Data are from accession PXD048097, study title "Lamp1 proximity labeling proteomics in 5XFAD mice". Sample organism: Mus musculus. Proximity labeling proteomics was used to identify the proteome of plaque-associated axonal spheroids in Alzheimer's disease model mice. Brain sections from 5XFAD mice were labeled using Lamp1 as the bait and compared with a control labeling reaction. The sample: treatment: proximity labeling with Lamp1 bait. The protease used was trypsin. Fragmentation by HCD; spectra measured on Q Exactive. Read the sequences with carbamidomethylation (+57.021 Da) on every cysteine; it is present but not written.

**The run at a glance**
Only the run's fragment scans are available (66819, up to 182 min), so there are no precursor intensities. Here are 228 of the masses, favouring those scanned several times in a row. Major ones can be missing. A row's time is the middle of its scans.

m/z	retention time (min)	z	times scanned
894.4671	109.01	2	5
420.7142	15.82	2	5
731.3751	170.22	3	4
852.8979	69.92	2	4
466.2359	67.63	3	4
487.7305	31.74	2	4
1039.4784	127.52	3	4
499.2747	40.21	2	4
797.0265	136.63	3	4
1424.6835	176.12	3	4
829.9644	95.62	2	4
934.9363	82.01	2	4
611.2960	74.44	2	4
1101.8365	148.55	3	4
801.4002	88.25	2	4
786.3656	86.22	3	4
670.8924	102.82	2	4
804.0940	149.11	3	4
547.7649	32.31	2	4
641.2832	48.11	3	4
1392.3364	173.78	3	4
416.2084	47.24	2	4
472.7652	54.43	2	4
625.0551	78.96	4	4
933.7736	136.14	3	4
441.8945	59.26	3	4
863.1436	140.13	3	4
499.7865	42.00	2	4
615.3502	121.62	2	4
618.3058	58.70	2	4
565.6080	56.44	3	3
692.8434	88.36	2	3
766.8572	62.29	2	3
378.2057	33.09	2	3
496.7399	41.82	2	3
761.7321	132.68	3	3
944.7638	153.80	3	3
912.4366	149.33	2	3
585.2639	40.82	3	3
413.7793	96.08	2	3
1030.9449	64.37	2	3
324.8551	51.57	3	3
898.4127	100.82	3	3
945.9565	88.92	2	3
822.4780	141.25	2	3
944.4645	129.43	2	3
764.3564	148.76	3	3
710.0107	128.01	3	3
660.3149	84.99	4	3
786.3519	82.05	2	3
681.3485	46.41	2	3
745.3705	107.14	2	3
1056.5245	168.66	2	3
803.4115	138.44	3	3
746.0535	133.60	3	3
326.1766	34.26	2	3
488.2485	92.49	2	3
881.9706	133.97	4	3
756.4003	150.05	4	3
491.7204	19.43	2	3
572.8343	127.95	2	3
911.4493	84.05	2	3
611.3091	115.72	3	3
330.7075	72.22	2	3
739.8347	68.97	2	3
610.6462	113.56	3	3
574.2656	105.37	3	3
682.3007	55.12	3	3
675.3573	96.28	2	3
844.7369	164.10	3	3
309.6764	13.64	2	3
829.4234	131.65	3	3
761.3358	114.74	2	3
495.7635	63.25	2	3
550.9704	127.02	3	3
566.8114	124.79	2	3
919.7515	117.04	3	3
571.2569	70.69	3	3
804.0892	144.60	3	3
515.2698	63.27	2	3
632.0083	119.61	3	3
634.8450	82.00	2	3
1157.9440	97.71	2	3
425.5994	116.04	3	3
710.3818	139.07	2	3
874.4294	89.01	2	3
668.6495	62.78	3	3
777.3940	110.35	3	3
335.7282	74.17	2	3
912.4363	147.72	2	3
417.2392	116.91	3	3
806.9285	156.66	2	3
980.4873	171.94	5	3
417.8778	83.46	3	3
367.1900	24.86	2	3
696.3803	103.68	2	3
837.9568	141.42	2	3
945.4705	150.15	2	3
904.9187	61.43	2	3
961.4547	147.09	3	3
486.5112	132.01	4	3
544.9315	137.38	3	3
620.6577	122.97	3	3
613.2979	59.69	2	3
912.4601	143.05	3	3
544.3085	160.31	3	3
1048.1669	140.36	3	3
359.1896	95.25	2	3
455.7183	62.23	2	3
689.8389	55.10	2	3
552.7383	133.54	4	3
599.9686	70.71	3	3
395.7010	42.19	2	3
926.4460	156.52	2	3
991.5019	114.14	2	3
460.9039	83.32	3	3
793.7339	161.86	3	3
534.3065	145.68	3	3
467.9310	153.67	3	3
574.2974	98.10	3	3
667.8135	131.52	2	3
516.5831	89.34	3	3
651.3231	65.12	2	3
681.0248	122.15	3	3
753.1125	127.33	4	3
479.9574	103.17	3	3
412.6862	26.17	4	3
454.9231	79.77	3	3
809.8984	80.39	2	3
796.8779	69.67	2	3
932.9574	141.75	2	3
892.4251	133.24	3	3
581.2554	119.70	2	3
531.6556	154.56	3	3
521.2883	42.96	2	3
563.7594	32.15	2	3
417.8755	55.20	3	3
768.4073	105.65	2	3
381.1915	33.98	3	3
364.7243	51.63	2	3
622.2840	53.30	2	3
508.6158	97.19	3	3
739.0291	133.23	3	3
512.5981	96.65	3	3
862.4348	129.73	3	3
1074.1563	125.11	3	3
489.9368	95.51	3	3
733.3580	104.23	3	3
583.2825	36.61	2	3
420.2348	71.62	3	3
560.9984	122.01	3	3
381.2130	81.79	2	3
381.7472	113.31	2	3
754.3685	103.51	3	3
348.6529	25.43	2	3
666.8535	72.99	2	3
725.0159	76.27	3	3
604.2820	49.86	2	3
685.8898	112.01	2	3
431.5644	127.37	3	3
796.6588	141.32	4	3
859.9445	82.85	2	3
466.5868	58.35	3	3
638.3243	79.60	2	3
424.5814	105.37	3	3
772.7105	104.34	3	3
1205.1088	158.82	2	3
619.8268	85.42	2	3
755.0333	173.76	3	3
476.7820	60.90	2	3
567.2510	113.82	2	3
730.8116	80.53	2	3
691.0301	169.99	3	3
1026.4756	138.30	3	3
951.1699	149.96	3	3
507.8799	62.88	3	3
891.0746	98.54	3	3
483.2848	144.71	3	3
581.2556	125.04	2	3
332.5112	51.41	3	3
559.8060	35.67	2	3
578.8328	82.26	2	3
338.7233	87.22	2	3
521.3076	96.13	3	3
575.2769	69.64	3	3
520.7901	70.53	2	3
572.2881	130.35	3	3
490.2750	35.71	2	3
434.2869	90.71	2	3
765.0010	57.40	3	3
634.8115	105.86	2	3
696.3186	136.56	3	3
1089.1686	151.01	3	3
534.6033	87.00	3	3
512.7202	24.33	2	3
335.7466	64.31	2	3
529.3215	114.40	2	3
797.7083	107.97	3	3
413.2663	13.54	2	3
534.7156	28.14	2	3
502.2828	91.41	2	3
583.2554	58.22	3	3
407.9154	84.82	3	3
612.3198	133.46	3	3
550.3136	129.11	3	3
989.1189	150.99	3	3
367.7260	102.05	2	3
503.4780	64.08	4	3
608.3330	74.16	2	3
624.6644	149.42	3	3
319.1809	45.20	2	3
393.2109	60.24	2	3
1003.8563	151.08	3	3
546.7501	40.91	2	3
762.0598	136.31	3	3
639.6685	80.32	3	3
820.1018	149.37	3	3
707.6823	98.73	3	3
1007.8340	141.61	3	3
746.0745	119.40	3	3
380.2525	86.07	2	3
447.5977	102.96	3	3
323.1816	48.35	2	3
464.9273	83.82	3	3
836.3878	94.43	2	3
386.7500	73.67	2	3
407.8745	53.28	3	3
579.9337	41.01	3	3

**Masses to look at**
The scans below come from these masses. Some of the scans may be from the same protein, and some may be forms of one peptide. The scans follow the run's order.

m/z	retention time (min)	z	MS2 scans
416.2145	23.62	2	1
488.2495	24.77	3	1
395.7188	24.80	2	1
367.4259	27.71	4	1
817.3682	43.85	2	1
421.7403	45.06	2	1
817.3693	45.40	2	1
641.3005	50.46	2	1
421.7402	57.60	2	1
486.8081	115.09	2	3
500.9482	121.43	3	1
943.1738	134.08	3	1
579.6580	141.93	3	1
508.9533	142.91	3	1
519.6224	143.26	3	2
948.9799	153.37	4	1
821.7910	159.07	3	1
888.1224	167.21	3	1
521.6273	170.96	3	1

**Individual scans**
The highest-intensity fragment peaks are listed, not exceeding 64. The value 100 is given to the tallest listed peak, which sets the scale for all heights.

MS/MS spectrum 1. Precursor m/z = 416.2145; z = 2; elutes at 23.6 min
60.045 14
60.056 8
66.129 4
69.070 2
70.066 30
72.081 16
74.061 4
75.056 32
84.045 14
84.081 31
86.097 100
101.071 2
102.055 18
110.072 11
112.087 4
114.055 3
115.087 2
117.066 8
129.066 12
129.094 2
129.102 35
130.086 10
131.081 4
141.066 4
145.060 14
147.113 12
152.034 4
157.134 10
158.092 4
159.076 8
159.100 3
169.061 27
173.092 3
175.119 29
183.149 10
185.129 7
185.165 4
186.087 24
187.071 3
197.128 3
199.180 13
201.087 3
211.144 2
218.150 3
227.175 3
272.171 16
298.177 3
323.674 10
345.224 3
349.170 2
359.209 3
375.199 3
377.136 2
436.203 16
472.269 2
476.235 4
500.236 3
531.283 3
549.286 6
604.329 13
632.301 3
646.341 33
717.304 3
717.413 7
Peak assignments:
86.097 imm L/I
129.102 y_1-H2O
646.341 y_6
84.081 imm K-NH3
70.066 imm P
169.061 b_2-NH3
186.087 b_2
436.203 y_4
60.045 imm S
84.045 imm Q-NH3
147.113 y_1
323.674 y_6^2
130.086 y_1-NH3
183.149 int(PL-CO)
549.286 y_5
158.092 a_2
500.236 int(PLSSD)
298.177 int(PLS)
211.144 int(PL)
101.071 imm Q
349.170 y_3
ID: GQPLSSDK (confident, 99%)

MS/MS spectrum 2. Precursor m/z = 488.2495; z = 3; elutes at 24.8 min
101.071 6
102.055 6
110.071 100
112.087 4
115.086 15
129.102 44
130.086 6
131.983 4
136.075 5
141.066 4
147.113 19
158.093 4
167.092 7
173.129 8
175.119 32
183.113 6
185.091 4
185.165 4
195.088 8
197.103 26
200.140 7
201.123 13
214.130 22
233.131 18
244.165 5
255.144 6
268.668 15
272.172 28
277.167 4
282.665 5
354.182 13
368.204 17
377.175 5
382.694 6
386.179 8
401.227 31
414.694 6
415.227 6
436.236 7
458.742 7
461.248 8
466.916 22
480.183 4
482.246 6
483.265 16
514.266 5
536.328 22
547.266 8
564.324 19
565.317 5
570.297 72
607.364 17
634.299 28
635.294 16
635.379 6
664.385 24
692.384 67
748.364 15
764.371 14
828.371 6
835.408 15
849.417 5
Peak assignments:
110.071 imm H
570.297 y_5-CH4SO
692.384 b_8
175.119 y_1
634.299 y_5
272.172 y_2
197.103 b_2-NH3
664.385 a_8
536.328 a_6
214.130 b_2
466.916 precursor-CH4SO^3
564.324 b_6
233.131 b_5^2
368.204 b_4
483.265 y_4-CH4SO
354.182 y_6-CH4SO^2
386.179 y_6^2
547.266 y_4
195.088 int(GH)
458.742 b_10^2
167.092 int(GH-CO)
415.227 b_9^2
101.071 imm Q
828.371 y_7
255.144 y_2-NH3
414.694 y_7^2
482.246 precursor-H2O^3
382.694 y_7-CH4SO^2
377.175 y_6-H2O^2
282.665 b_6^2
514.266 b_11-NH3^2
158.093 y_1-NH3
112.087 imm R-NH3
ID: GRPGPVAGHSQM[Oxidation]PR (confident, 99%)
Source protein: Protein transport protein Sec31A (Sec31a, Q3UPL0)

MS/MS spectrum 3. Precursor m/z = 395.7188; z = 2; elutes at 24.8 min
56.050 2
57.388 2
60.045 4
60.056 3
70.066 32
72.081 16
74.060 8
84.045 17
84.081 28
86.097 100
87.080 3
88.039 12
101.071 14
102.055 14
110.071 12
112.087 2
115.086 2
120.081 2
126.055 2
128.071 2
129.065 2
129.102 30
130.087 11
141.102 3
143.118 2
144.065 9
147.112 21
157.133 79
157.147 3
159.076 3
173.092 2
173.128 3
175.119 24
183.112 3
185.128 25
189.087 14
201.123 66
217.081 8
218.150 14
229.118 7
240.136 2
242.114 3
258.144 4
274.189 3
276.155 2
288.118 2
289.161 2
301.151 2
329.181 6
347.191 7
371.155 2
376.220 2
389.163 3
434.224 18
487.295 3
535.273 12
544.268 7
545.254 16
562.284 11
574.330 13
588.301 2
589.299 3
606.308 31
Peak assignments:
86.097 imm L/I
157.133 a_2
201.123 y_2-NH3
606.308 y_6
129.102 y_1-H2O
84.081 imm K-NH3
185.128 b_2
147.112 y_1
434.224 y_4
84.045 imm E-H2O
218.150 y_2
189.087 int(TS)
102.055 imm E
535.273 y_5
130.087 y_1-NH3
74.060 imm T
217.081 int(SE)
347.191 y_3
329.181 y_3-H2O
60.045 imm S
389.163 int(ATSE)
288.118 int(SEA)
173.092 int(AT)
588.301 y_6-H2O
ID: ALATSEAK (confident, 99%)
Source protein: ARF GTPase-activating protein GIT1 (Git1, Q68FF6)

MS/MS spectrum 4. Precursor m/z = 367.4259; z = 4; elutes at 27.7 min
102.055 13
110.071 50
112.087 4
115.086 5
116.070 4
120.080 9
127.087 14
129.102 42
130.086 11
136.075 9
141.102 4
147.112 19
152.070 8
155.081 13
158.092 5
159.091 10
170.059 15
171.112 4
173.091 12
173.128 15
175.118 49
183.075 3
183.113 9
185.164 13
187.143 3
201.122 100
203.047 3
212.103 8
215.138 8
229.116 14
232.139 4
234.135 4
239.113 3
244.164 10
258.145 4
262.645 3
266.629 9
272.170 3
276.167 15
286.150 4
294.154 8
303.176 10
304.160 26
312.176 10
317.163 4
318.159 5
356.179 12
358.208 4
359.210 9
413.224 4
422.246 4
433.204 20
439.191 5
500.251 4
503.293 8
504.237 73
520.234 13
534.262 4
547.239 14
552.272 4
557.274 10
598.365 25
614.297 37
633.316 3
Peak assignments:
110.071 imm H
175.118 y_1
614.297 y_6
102.055 imm E
173.091 a_2
356.179 y_7^2
557.274 y_5
312.176 y_2
212.103 int(GPG)
158.092 y_1-NH3
439.191 b_4
500.251 y_4
552.272 b_5
413.224 y_3
112.087 imm R-NH3
534.262 b_5-H2O
183.075 b_2-H2O
ID: AEHTLM[Oxidation]GPGGSTHR (confident, 99%)
Source protein: ARF GTPase-activating protein GIT1 (Git1, Q68FF6)

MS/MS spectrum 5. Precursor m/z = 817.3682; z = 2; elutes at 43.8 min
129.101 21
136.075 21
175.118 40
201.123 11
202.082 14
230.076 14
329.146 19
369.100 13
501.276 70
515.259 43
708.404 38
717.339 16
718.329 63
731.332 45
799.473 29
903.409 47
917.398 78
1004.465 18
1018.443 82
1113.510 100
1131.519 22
Peak assignments:
1113.510 y_10-H2O
1018.443 y_9
917.398 y_8
903.409 b_9
731.332 y_6
515.259 y_4
175.118 y_1
1131.519 y_10
329.146 b_3
717.339 b_7
202.082 int(NS)
230.076 int(DN)
201.123 int(SL)
ID: VDNSSLTGESEPQS[Formyl]R (unlikely, 35%)
Source protein: Sodium/potassium-transporting ATPase subunit alpha-4 (Atp1a4, Q9WV27), if the peptide is right

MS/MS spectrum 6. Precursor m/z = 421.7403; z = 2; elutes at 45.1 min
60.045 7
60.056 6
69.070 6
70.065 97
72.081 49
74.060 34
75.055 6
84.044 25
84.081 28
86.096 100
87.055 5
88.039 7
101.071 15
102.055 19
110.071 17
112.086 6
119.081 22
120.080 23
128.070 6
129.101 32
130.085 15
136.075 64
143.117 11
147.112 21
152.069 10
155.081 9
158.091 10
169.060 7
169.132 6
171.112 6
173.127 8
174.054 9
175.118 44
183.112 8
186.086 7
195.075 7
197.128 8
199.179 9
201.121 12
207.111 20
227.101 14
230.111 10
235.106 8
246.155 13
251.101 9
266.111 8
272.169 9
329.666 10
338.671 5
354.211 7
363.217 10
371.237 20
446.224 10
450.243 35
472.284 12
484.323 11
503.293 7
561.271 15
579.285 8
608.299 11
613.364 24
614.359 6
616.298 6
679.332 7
Peak assignments:
86.096 imm L/I
70.065 imm P
72.081 imm V
175.118 y_1
74.060 a_1
84.044 imm E-H2O
613.364 y_5
371.237 y_3
102.055 imm E
101.071 imm Q
484.323 y_4
230.111 b_2
158.091 y_1-NH3
354.211 y_3-NH3
112.086 imm R-NH3
ID: TQELPVR (probable, 95%)
Source protein: Rho GTPase-activating protein 39 (Arhgap39, P59281)

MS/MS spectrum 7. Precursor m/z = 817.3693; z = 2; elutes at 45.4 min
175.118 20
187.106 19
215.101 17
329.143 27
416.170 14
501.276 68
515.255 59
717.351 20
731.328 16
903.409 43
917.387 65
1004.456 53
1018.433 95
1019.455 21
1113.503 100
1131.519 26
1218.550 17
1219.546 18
Peak assignments:
1113.503 y_10-H2O
1018.433 y_9
917.387 y_8
515.255 y_4
903.409 b_9
329.143 b_3
1131.519 y_10
175.118 y_1
187.106 a_2
1219.546 y_11 13C
215.101 b_2
1218.550 y_11
731.328 y_6
416.170 b_4
ID: VDNSSLTGESEPQS[Formyl]R (probable, 85%)
Source protein: Sodium/potassium-transporting ATPase subunit alpha-4 (Atp1a4, Q9WV27)

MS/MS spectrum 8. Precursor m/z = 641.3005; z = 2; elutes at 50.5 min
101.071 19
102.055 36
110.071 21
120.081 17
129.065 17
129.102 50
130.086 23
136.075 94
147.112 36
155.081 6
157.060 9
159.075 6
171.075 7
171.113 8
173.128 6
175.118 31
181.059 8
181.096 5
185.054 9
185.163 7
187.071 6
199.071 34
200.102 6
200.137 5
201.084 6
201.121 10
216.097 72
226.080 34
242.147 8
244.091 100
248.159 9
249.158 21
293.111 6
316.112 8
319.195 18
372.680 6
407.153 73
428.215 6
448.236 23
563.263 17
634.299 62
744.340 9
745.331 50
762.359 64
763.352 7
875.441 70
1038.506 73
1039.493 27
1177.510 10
Peak assignments:
244.091 b_2
136.075 imm Y
1038.506 y_9
407.153 b_3
216.097 a_2
875.441 y_8
762.359 y_7
634.299 y_6
129.102 y_1-H2O
745.331 y_7-NH3
102.055 imm E
147.112 y_1
226.080 b_2-H2O
448.236 y_4
130.086 y_1-NH3
101.071 imm Q
319.195 y_3
563.263 y_5
744.340 y_7-H2O
248.159 y_2
316.112 int(ADE)
242.147 int(LQ)
372.680 y_7-H2O^2
187.071 int(AD)
201.084 int(EA)
293.111 int(EY)
159.075 int(AD-CO)
200.102 int(QA)
ID: NEYLQADEATK (confident, 99%)
Source protein: E3 ubiquitin-protein ligase RNF14 (Rnf14, Q9JI90)

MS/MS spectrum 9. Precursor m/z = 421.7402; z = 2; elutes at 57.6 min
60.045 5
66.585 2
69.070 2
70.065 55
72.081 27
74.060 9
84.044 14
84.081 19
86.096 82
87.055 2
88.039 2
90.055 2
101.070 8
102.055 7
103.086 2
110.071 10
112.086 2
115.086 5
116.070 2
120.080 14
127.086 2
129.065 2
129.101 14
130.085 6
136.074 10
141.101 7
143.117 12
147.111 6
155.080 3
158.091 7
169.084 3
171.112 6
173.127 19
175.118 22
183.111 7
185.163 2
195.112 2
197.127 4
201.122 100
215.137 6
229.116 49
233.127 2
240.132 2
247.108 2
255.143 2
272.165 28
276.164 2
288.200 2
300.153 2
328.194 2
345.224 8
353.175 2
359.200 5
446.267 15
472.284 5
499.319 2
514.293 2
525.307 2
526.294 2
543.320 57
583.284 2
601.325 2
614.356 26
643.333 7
Peak assignments:
201.122 a_2
86.096 imm L/I
543.320 y_5
70.065 imm P
229.116 b_2
272.165 y_5^2
614.356 y_6
175.118 y_1
446.267 y_4
143.117 int(GI-CO)
74.060 imm T
345.224 y_3
158.091 y_1-NH3
171.112 int(GI)
88.039 a_1
526.294 y_5-NH3
525.307 y_5-H2O
112.086 imm R-NH3
288.200 y_2
328.194 y_3-NH3
300.153 b_3
ID: DLAPTGIR (confident, 99%)
Source protein: 3-hydroxyacyl-CoA dehydrogenase type-2 (Hsd17b10, O08756)

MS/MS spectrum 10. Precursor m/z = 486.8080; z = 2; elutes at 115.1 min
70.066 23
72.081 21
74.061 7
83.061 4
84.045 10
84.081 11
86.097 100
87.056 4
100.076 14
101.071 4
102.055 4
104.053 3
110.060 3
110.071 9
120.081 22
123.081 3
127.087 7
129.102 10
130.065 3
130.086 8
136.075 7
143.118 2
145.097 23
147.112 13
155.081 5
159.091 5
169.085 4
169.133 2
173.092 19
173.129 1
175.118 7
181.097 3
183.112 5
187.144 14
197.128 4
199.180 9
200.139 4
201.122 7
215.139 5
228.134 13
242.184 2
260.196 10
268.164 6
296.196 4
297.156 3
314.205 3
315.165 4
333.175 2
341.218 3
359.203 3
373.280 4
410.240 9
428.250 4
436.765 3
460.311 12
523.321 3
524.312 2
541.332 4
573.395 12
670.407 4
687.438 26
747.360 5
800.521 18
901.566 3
Peak assignments:
86.097 imm L/I
687.438 y_6
145.097 a_2
173.092 b_2
800.521 y_7
187.144 int(TL-CO)
228.134 int(LN)
147.112 y_1
573.395 y_5
460.311 y_4
84.081 imm K-NH3
129.102 y_1-H2O
260.196 y_2
130.086 y_1-NH3
201.122 int(LS)
74.061 imm T
268.164 b_3-H2O
215.139 int(TL)
183.112 int(LS-H2O)
155.081 b_2-H2O
315.165 int(NLS)
428.250 int(LNLS)
670.407 y_6-NH3
197.128 int(TL-H2O)
296.196 int(LSL-H2O)
200.139 int(LN-CO)
373.280 y_3
87.056 imm N
297.156 int(NLS-H2O)
901.566 y_8
341.218 int(LNL)
314.205 int(LSL)
242.184 y_2-H2O
173.129 int(LS-CO)
ID: ATLNLSLLK (confident, 99%)
Source protein: Thiosulfate sulfurtransferase (Tst, P52196)

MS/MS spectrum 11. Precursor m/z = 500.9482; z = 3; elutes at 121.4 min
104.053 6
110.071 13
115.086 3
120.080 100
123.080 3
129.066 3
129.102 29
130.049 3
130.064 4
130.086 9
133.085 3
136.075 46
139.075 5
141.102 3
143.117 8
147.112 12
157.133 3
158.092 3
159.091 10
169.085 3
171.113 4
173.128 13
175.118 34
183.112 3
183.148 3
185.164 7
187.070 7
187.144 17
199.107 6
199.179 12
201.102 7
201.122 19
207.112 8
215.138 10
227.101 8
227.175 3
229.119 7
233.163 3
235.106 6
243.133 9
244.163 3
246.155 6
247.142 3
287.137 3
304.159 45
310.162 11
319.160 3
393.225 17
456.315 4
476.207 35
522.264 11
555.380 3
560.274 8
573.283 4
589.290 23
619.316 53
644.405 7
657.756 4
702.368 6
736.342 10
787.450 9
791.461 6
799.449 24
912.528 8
Peak assignments:
304.159 y_2
476.207 y_4
175.118 y_1
799.449 b_7
589.290 y_5
912.528 b_8
702.368 y_6
456.315 b_4
555.380 b_5
158.092 y_1-NH3
287.137 y_2-NH3
ID: KTLLVEDILGDER (confident, 99%)
Source protein: cAMP and cAMP-inhibited cGMP 3',5'-cyclic phosphodiesterase 10A (Pde10a, Q8CA95)
Another precursor seems to contribute: SKIEDYFPEFAR, charge 3, m/z 501.25; its peaks: y_2 246.155, y_3 393.225, y_4 522.264, b_5 573.283, y_5 619.316, b_6 736.342

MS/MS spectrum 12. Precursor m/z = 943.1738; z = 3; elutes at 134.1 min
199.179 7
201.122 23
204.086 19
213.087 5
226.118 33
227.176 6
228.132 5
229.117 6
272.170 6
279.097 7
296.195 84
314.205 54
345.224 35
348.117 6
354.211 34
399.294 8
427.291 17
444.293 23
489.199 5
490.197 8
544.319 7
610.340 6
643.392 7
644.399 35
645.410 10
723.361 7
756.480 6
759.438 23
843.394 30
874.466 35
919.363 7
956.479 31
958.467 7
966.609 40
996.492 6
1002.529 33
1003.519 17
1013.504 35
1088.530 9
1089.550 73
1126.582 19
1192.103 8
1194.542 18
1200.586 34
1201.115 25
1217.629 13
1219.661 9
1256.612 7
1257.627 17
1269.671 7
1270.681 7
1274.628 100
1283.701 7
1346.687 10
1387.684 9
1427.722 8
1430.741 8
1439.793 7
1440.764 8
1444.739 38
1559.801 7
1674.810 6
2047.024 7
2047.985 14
Peak assignments: none made
ID: none found

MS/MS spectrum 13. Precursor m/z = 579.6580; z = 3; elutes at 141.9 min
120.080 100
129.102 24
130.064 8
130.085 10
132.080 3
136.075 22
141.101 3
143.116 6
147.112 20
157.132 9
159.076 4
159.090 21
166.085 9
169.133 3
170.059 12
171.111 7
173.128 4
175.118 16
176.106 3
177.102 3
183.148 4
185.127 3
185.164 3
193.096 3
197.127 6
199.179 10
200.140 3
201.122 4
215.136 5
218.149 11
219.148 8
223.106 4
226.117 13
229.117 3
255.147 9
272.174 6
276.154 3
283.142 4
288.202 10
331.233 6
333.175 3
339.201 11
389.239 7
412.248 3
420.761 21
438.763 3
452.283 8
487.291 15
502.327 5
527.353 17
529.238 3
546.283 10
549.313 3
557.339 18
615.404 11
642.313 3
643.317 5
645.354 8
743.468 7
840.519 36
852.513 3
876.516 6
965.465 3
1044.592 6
Peak assignments:
120.080 imm F
840.519 y_7
129.102 y_1-H2O
420.761 y_7^2
147.112 y_1
339.201 int(PQI)
615.404 y_5
130.085 y_1-NH3
452.283 int(PQIL)
389.239 y_3
743.468 y_6
1044.592 y_9
502.327 y_4
412.248 y_7-NH3^2
276.154 y_2
ID: STFDKLGFPQILLEK selected as M+1 (confident, 99%)
Source protein: Rho GTPase-activating protein 39 (Arhgap39, P59281)

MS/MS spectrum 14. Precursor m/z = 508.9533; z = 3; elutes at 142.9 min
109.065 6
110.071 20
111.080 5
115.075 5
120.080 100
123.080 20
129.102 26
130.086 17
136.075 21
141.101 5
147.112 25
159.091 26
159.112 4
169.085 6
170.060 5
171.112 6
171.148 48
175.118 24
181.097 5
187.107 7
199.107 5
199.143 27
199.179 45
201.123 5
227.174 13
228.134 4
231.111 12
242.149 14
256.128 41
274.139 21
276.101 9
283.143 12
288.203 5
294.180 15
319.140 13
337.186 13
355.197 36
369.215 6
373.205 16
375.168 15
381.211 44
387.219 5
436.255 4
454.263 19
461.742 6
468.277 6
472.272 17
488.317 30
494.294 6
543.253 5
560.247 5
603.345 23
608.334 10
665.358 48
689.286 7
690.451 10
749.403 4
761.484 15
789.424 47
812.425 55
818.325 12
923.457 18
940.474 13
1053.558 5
Peak assignments:
120.080 imm F
812.425 y_7
665.358 y_6
171.148 a_2
381.211 y_3
256.128 int(VSS-H2O)
355.197 b_4-H2O
199.143 b_2
129.102 y_1-H2O
147.112 y_1
274.139 int(VSS)
454.263 b_5-H2O
923.457 y_8-NH3
130.086 y_1-NH3
472.272 b_5
373.205 b_4
294.180 y_2
242.149 int(LQ)
319.140 int(FGN)
940.474 y_8
608.334 y_5
187.107 int(VS)
494.294 y_4
461.742 y_8-H2O^2
387.219 int(SSVL)
1053.558 y_9
201.123 int(IS)
228.134 int(NI)
159.112 int(VS-CO)
ID: VVSSVLQFGNISFK (confident, 99%)
Source protein: Myosin-10 (Myh10, Q61879)

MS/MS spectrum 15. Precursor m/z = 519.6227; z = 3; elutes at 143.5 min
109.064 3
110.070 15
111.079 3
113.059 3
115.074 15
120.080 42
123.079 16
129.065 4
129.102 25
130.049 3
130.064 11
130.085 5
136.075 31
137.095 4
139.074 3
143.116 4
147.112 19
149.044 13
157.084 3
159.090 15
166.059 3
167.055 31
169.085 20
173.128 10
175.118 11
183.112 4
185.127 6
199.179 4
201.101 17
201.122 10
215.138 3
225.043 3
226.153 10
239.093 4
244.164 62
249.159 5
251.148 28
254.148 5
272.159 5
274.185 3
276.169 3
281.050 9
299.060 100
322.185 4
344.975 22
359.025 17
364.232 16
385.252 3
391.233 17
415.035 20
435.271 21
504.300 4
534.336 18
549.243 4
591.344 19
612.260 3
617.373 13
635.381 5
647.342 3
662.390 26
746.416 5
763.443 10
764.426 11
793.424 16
Peak assignments:
244.164 y_2
120.080 imm F
251.148 b_2
662.390 y_6
129.102 y_1-H2O
435.271 b_4
591.344 y_5
147.112 y_1
534.336 b_5
391.233 y_3
364.232 b_3
793.424 y_7
110.070 imm H
617.373 b_6-H2O
764.426 b_7
226.153 y_2-H2O
130.085 y_1-NH3
254.148 int(AVT-H2O)
746.416 b_7-H2O
635.381 b_6
272.159 int(AVT)
322.185 int(HLA)
ID: IHLAVTEMASLFPK (confident, 99%)
Source protein: ARF GTPase-activating protein GIT1 (Git1, Q68FF6)

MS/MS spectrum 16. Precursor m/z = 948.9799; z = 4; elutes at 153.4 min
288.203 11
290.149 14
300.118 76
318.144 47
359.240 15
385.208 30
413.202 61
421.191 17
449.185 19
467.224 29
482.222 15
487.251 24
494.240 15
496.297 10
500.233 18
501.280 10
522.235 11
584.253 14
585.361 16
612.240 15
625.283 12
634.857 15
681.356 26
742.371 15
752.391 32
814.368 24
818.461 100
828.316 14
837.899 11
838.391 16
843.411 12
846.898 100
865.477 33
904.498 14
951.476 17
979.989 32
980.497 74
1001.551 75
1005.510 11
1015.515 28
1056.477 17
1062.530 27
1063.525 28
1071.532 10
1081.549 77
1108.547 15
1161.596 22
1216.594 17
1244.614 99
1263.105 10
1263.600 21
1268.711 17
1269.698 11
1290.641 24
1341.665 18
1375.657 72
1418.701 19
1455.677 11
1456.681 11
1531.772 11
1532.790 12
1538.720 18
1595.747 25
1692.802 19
Peak assignments:
1001.551 y_9
1263.600 b_22^2 13C
1341.665 b_11
1268.711 y_12
634.857 y_12^2
904.498 y_8
1005.510 b_17^2
501.280 y_9^2
1263.105 b_22^2
ID: FLELSKEDELHPELESLDGDLDPGLPSTEDVILK (possible, 60%)
Source protein: ARF GTPase-activating protein GIT1 (Git1, Q68FF6), if the peptide is right

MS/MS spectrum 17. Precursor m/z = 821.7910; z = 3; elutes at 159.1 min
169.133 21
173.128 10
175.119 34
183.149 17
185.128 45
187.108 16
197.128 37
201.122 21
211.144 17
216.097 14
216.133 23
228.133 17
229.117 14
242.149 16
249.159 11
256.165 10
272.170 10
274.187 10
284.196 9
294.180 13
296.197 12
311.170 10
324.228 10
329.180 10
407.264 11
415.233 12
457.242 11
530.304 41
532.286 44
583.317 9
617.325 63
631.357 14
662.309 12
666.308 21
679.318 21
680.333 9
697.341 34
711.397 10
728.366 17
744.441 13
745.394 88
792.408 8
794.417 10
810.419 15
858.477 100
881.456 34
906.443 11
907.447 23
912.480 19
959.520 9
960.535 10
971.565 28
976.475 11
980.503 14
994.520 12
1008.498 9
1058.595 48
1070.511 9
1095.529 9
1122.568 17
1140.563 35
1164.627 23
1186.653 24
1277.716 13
Peak assignments:
858.477 y_8
745.394 y_7
1058.595 y_10
185.128 b_2
530.304 y_5
175.119 y_1
971.565 y_9
1186.653 y_11
1164.627 b_12
216.133 int(SK)
201.122 int(SL)
228.133 int(QV)
183.149 int(PL-CO)
728.366 y_7-NH3
211.144 int(PL)
242.149 int(LQ)
187.108 int(VS)
216.097 int(QS)
229.117 int(DL)
1277.716 b_13
329.180 int(LQS)
311.170 int(LQS-H2O)
173.128 int(SL-CO)
711.397 b_7
274.187 y_2
284.196 b_3
ID: IAVSKPN[Deamidated]GPLADLQSLLQSGAQVR (probable, 95%)
Source protein: 5'-3' exonuclease PLD3 (Pld3, O35405)

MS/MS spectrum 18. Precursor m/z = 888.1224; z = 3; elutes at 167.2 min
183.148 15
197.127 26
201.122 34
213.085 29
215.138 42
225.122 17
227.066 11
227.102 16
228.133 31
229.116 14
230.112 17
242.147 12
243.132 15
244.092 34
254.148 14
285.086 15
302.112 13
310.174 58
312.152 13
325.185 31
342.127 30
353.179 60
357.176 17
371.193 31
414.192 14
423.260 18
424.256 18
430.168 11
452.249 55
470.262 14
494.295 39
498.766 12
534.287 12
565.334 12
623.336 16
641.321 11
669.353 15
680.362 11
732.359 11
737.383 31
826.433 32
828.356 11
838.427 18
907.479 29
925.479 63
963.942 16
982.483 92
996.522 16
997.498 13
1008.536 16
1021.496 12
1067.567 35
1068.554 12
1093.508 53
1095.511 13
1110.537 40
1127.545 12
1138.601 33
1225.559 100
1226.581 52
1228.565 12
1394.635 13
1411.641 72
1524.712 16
Peak assignments:
1225.559 y_11
982.483 y_9
1411.641 y_12
925.479 y_8
353.179 b_4-H2O
310.174 y_2
452.249 b_5-H2O
1093.508 y_10-NH3
215.138 a_2
1110.537 y_10
494.295 y_4
1067.567 b_11
201.122 int(ID-CO)
244.092 int(DQ)
1138.601 b_12
826.433 b_8
371.193 b_4
737.383 y_6
228.133 int(QV)
907.479 b_9-H2O
423.260 y_3
838.427 y_7
357.176 int(IDQ)
225.122 b_2-H2O
1524.712 y_13
996.522 b_10
623.336 y_5
243.132 b_2
229.116 int(ID)
470.262 b_5
302.112 int(WD)
1394.635 y_12-NH3
565.334 b_6-H2O
242.147 int(LGA)
680.362 b_7-H2O
430.168 int(WDQ)
ID: ELGAVIDQVAAALWDQGSTNEALYK (probable, 90%)
Source protein: Atlastin-1 (Atl1, Q8BH66)

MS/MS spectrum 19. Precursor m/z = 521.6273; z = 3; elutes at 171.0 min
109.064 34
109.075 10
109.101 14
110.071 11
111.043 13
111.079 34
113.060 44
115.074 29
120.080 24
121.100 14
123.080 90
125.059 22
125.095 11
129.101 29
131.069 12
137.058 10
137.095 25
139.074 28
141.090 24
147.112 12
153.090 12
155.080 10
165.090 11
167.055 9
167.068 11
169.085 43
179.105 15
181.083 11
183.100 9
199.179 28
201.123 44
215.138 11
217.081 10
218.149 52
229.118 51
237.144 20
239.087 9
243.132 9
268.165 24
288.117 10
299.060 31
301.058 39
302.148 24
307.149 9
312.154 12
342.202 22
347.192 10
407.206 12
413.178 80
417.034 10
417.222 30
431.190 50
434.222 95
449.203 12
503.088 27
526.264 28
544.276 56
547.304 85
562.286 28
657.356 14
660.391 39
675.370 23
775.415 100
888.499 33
Peak assignments:
775.415 y_7
434.222 y_4
547.304 y_5
544.276 b_5-H2O
218.149 y_2
431.190 b_4-H2O
201.123 y_2-NH3
660.391 y_6
888.499 y_8
129.101 y_1-H2O
562.286 b_5
120.080 imm F
675.370 b_6
342.202 int(IID)
657.356 b_6-H2O
449.203 b_4
147.112 y_1
288.117 int(SEA)
347.192 y_3
ID: EFATLIIDILSEAK (confident, 99%)
Source protein: ARF GTPase-activating protein GIT1 (Git1, Q68FF6)

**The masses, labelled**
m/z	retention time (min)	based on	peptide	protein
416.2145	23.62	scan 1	GQPLSSDK	-
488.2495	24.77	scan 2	GRPGPVAGHSQM[Oxidation]PR	Sec31a
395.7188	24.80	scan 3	ALATSEAK	Git1
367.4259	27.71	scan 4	AEHTLM[Oxidation]GPGGSTHR	Git1
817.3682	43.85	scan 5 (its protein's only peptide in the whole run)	VDNSSLTGESEPQS[Formyl]R (only a guess)	Atp1a4, if the peptide is right (rests on one peptide)
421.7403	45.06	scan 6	TQELPVR	Arhgap39
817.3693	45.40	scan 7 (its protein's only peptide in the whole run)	VDNSSLTGESEPQS[Formyl]R	Atp1a4 (rests on one peptide)
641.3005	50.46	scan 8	NEYLQADEATK	Rnf14
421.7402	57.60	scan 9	DLAPTGIR	Hsd17b10
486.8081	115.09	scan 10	ATLNLSLLK	Tst
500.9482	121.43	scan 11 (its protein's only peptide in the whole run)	KTLLVEDILGDER	Pde10a (rests on one peptide)
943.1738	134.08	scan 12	unknown	-
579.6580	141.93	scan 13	STFDKLGFPQILLEK selected as M+1	Arhgap39
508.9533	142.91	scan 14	VVSSVLQFGNISFK	Myh10
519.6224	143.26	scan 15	IHLAVTEMASLFPK	Git1
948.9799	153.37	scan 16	FLELSKEDELHPELESLDGDLDPGLPSTEDVILK (uncertain)	Git1, if the peptide is right
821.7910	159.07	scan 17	IAVSKPN[Deamidated]GPLADLQSLLQSGAQVR	Pld3
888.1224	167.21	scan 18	ELGAVIDQVAAALWDQGSTNEALYK	Atl1
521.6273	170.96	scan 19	EFATLIIDILSEAK	Git1

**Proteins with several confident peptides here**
- Scans 3, 4, 15 and 19: 4 peptides of ARF GTPase-activating protein GIT1 (Git1, Q68FF6). These scans cover residues 348-361, 441-448, 497-510 and 687-700 of its 770 residues. Scan 16 may belong here too.
- Scans 6 and 13: 2 peptides of Rho GTPase-activating protein 39 (Arhgap39, P59281). These scans cover residues 145-151 and 613-627 of its 1107 residues.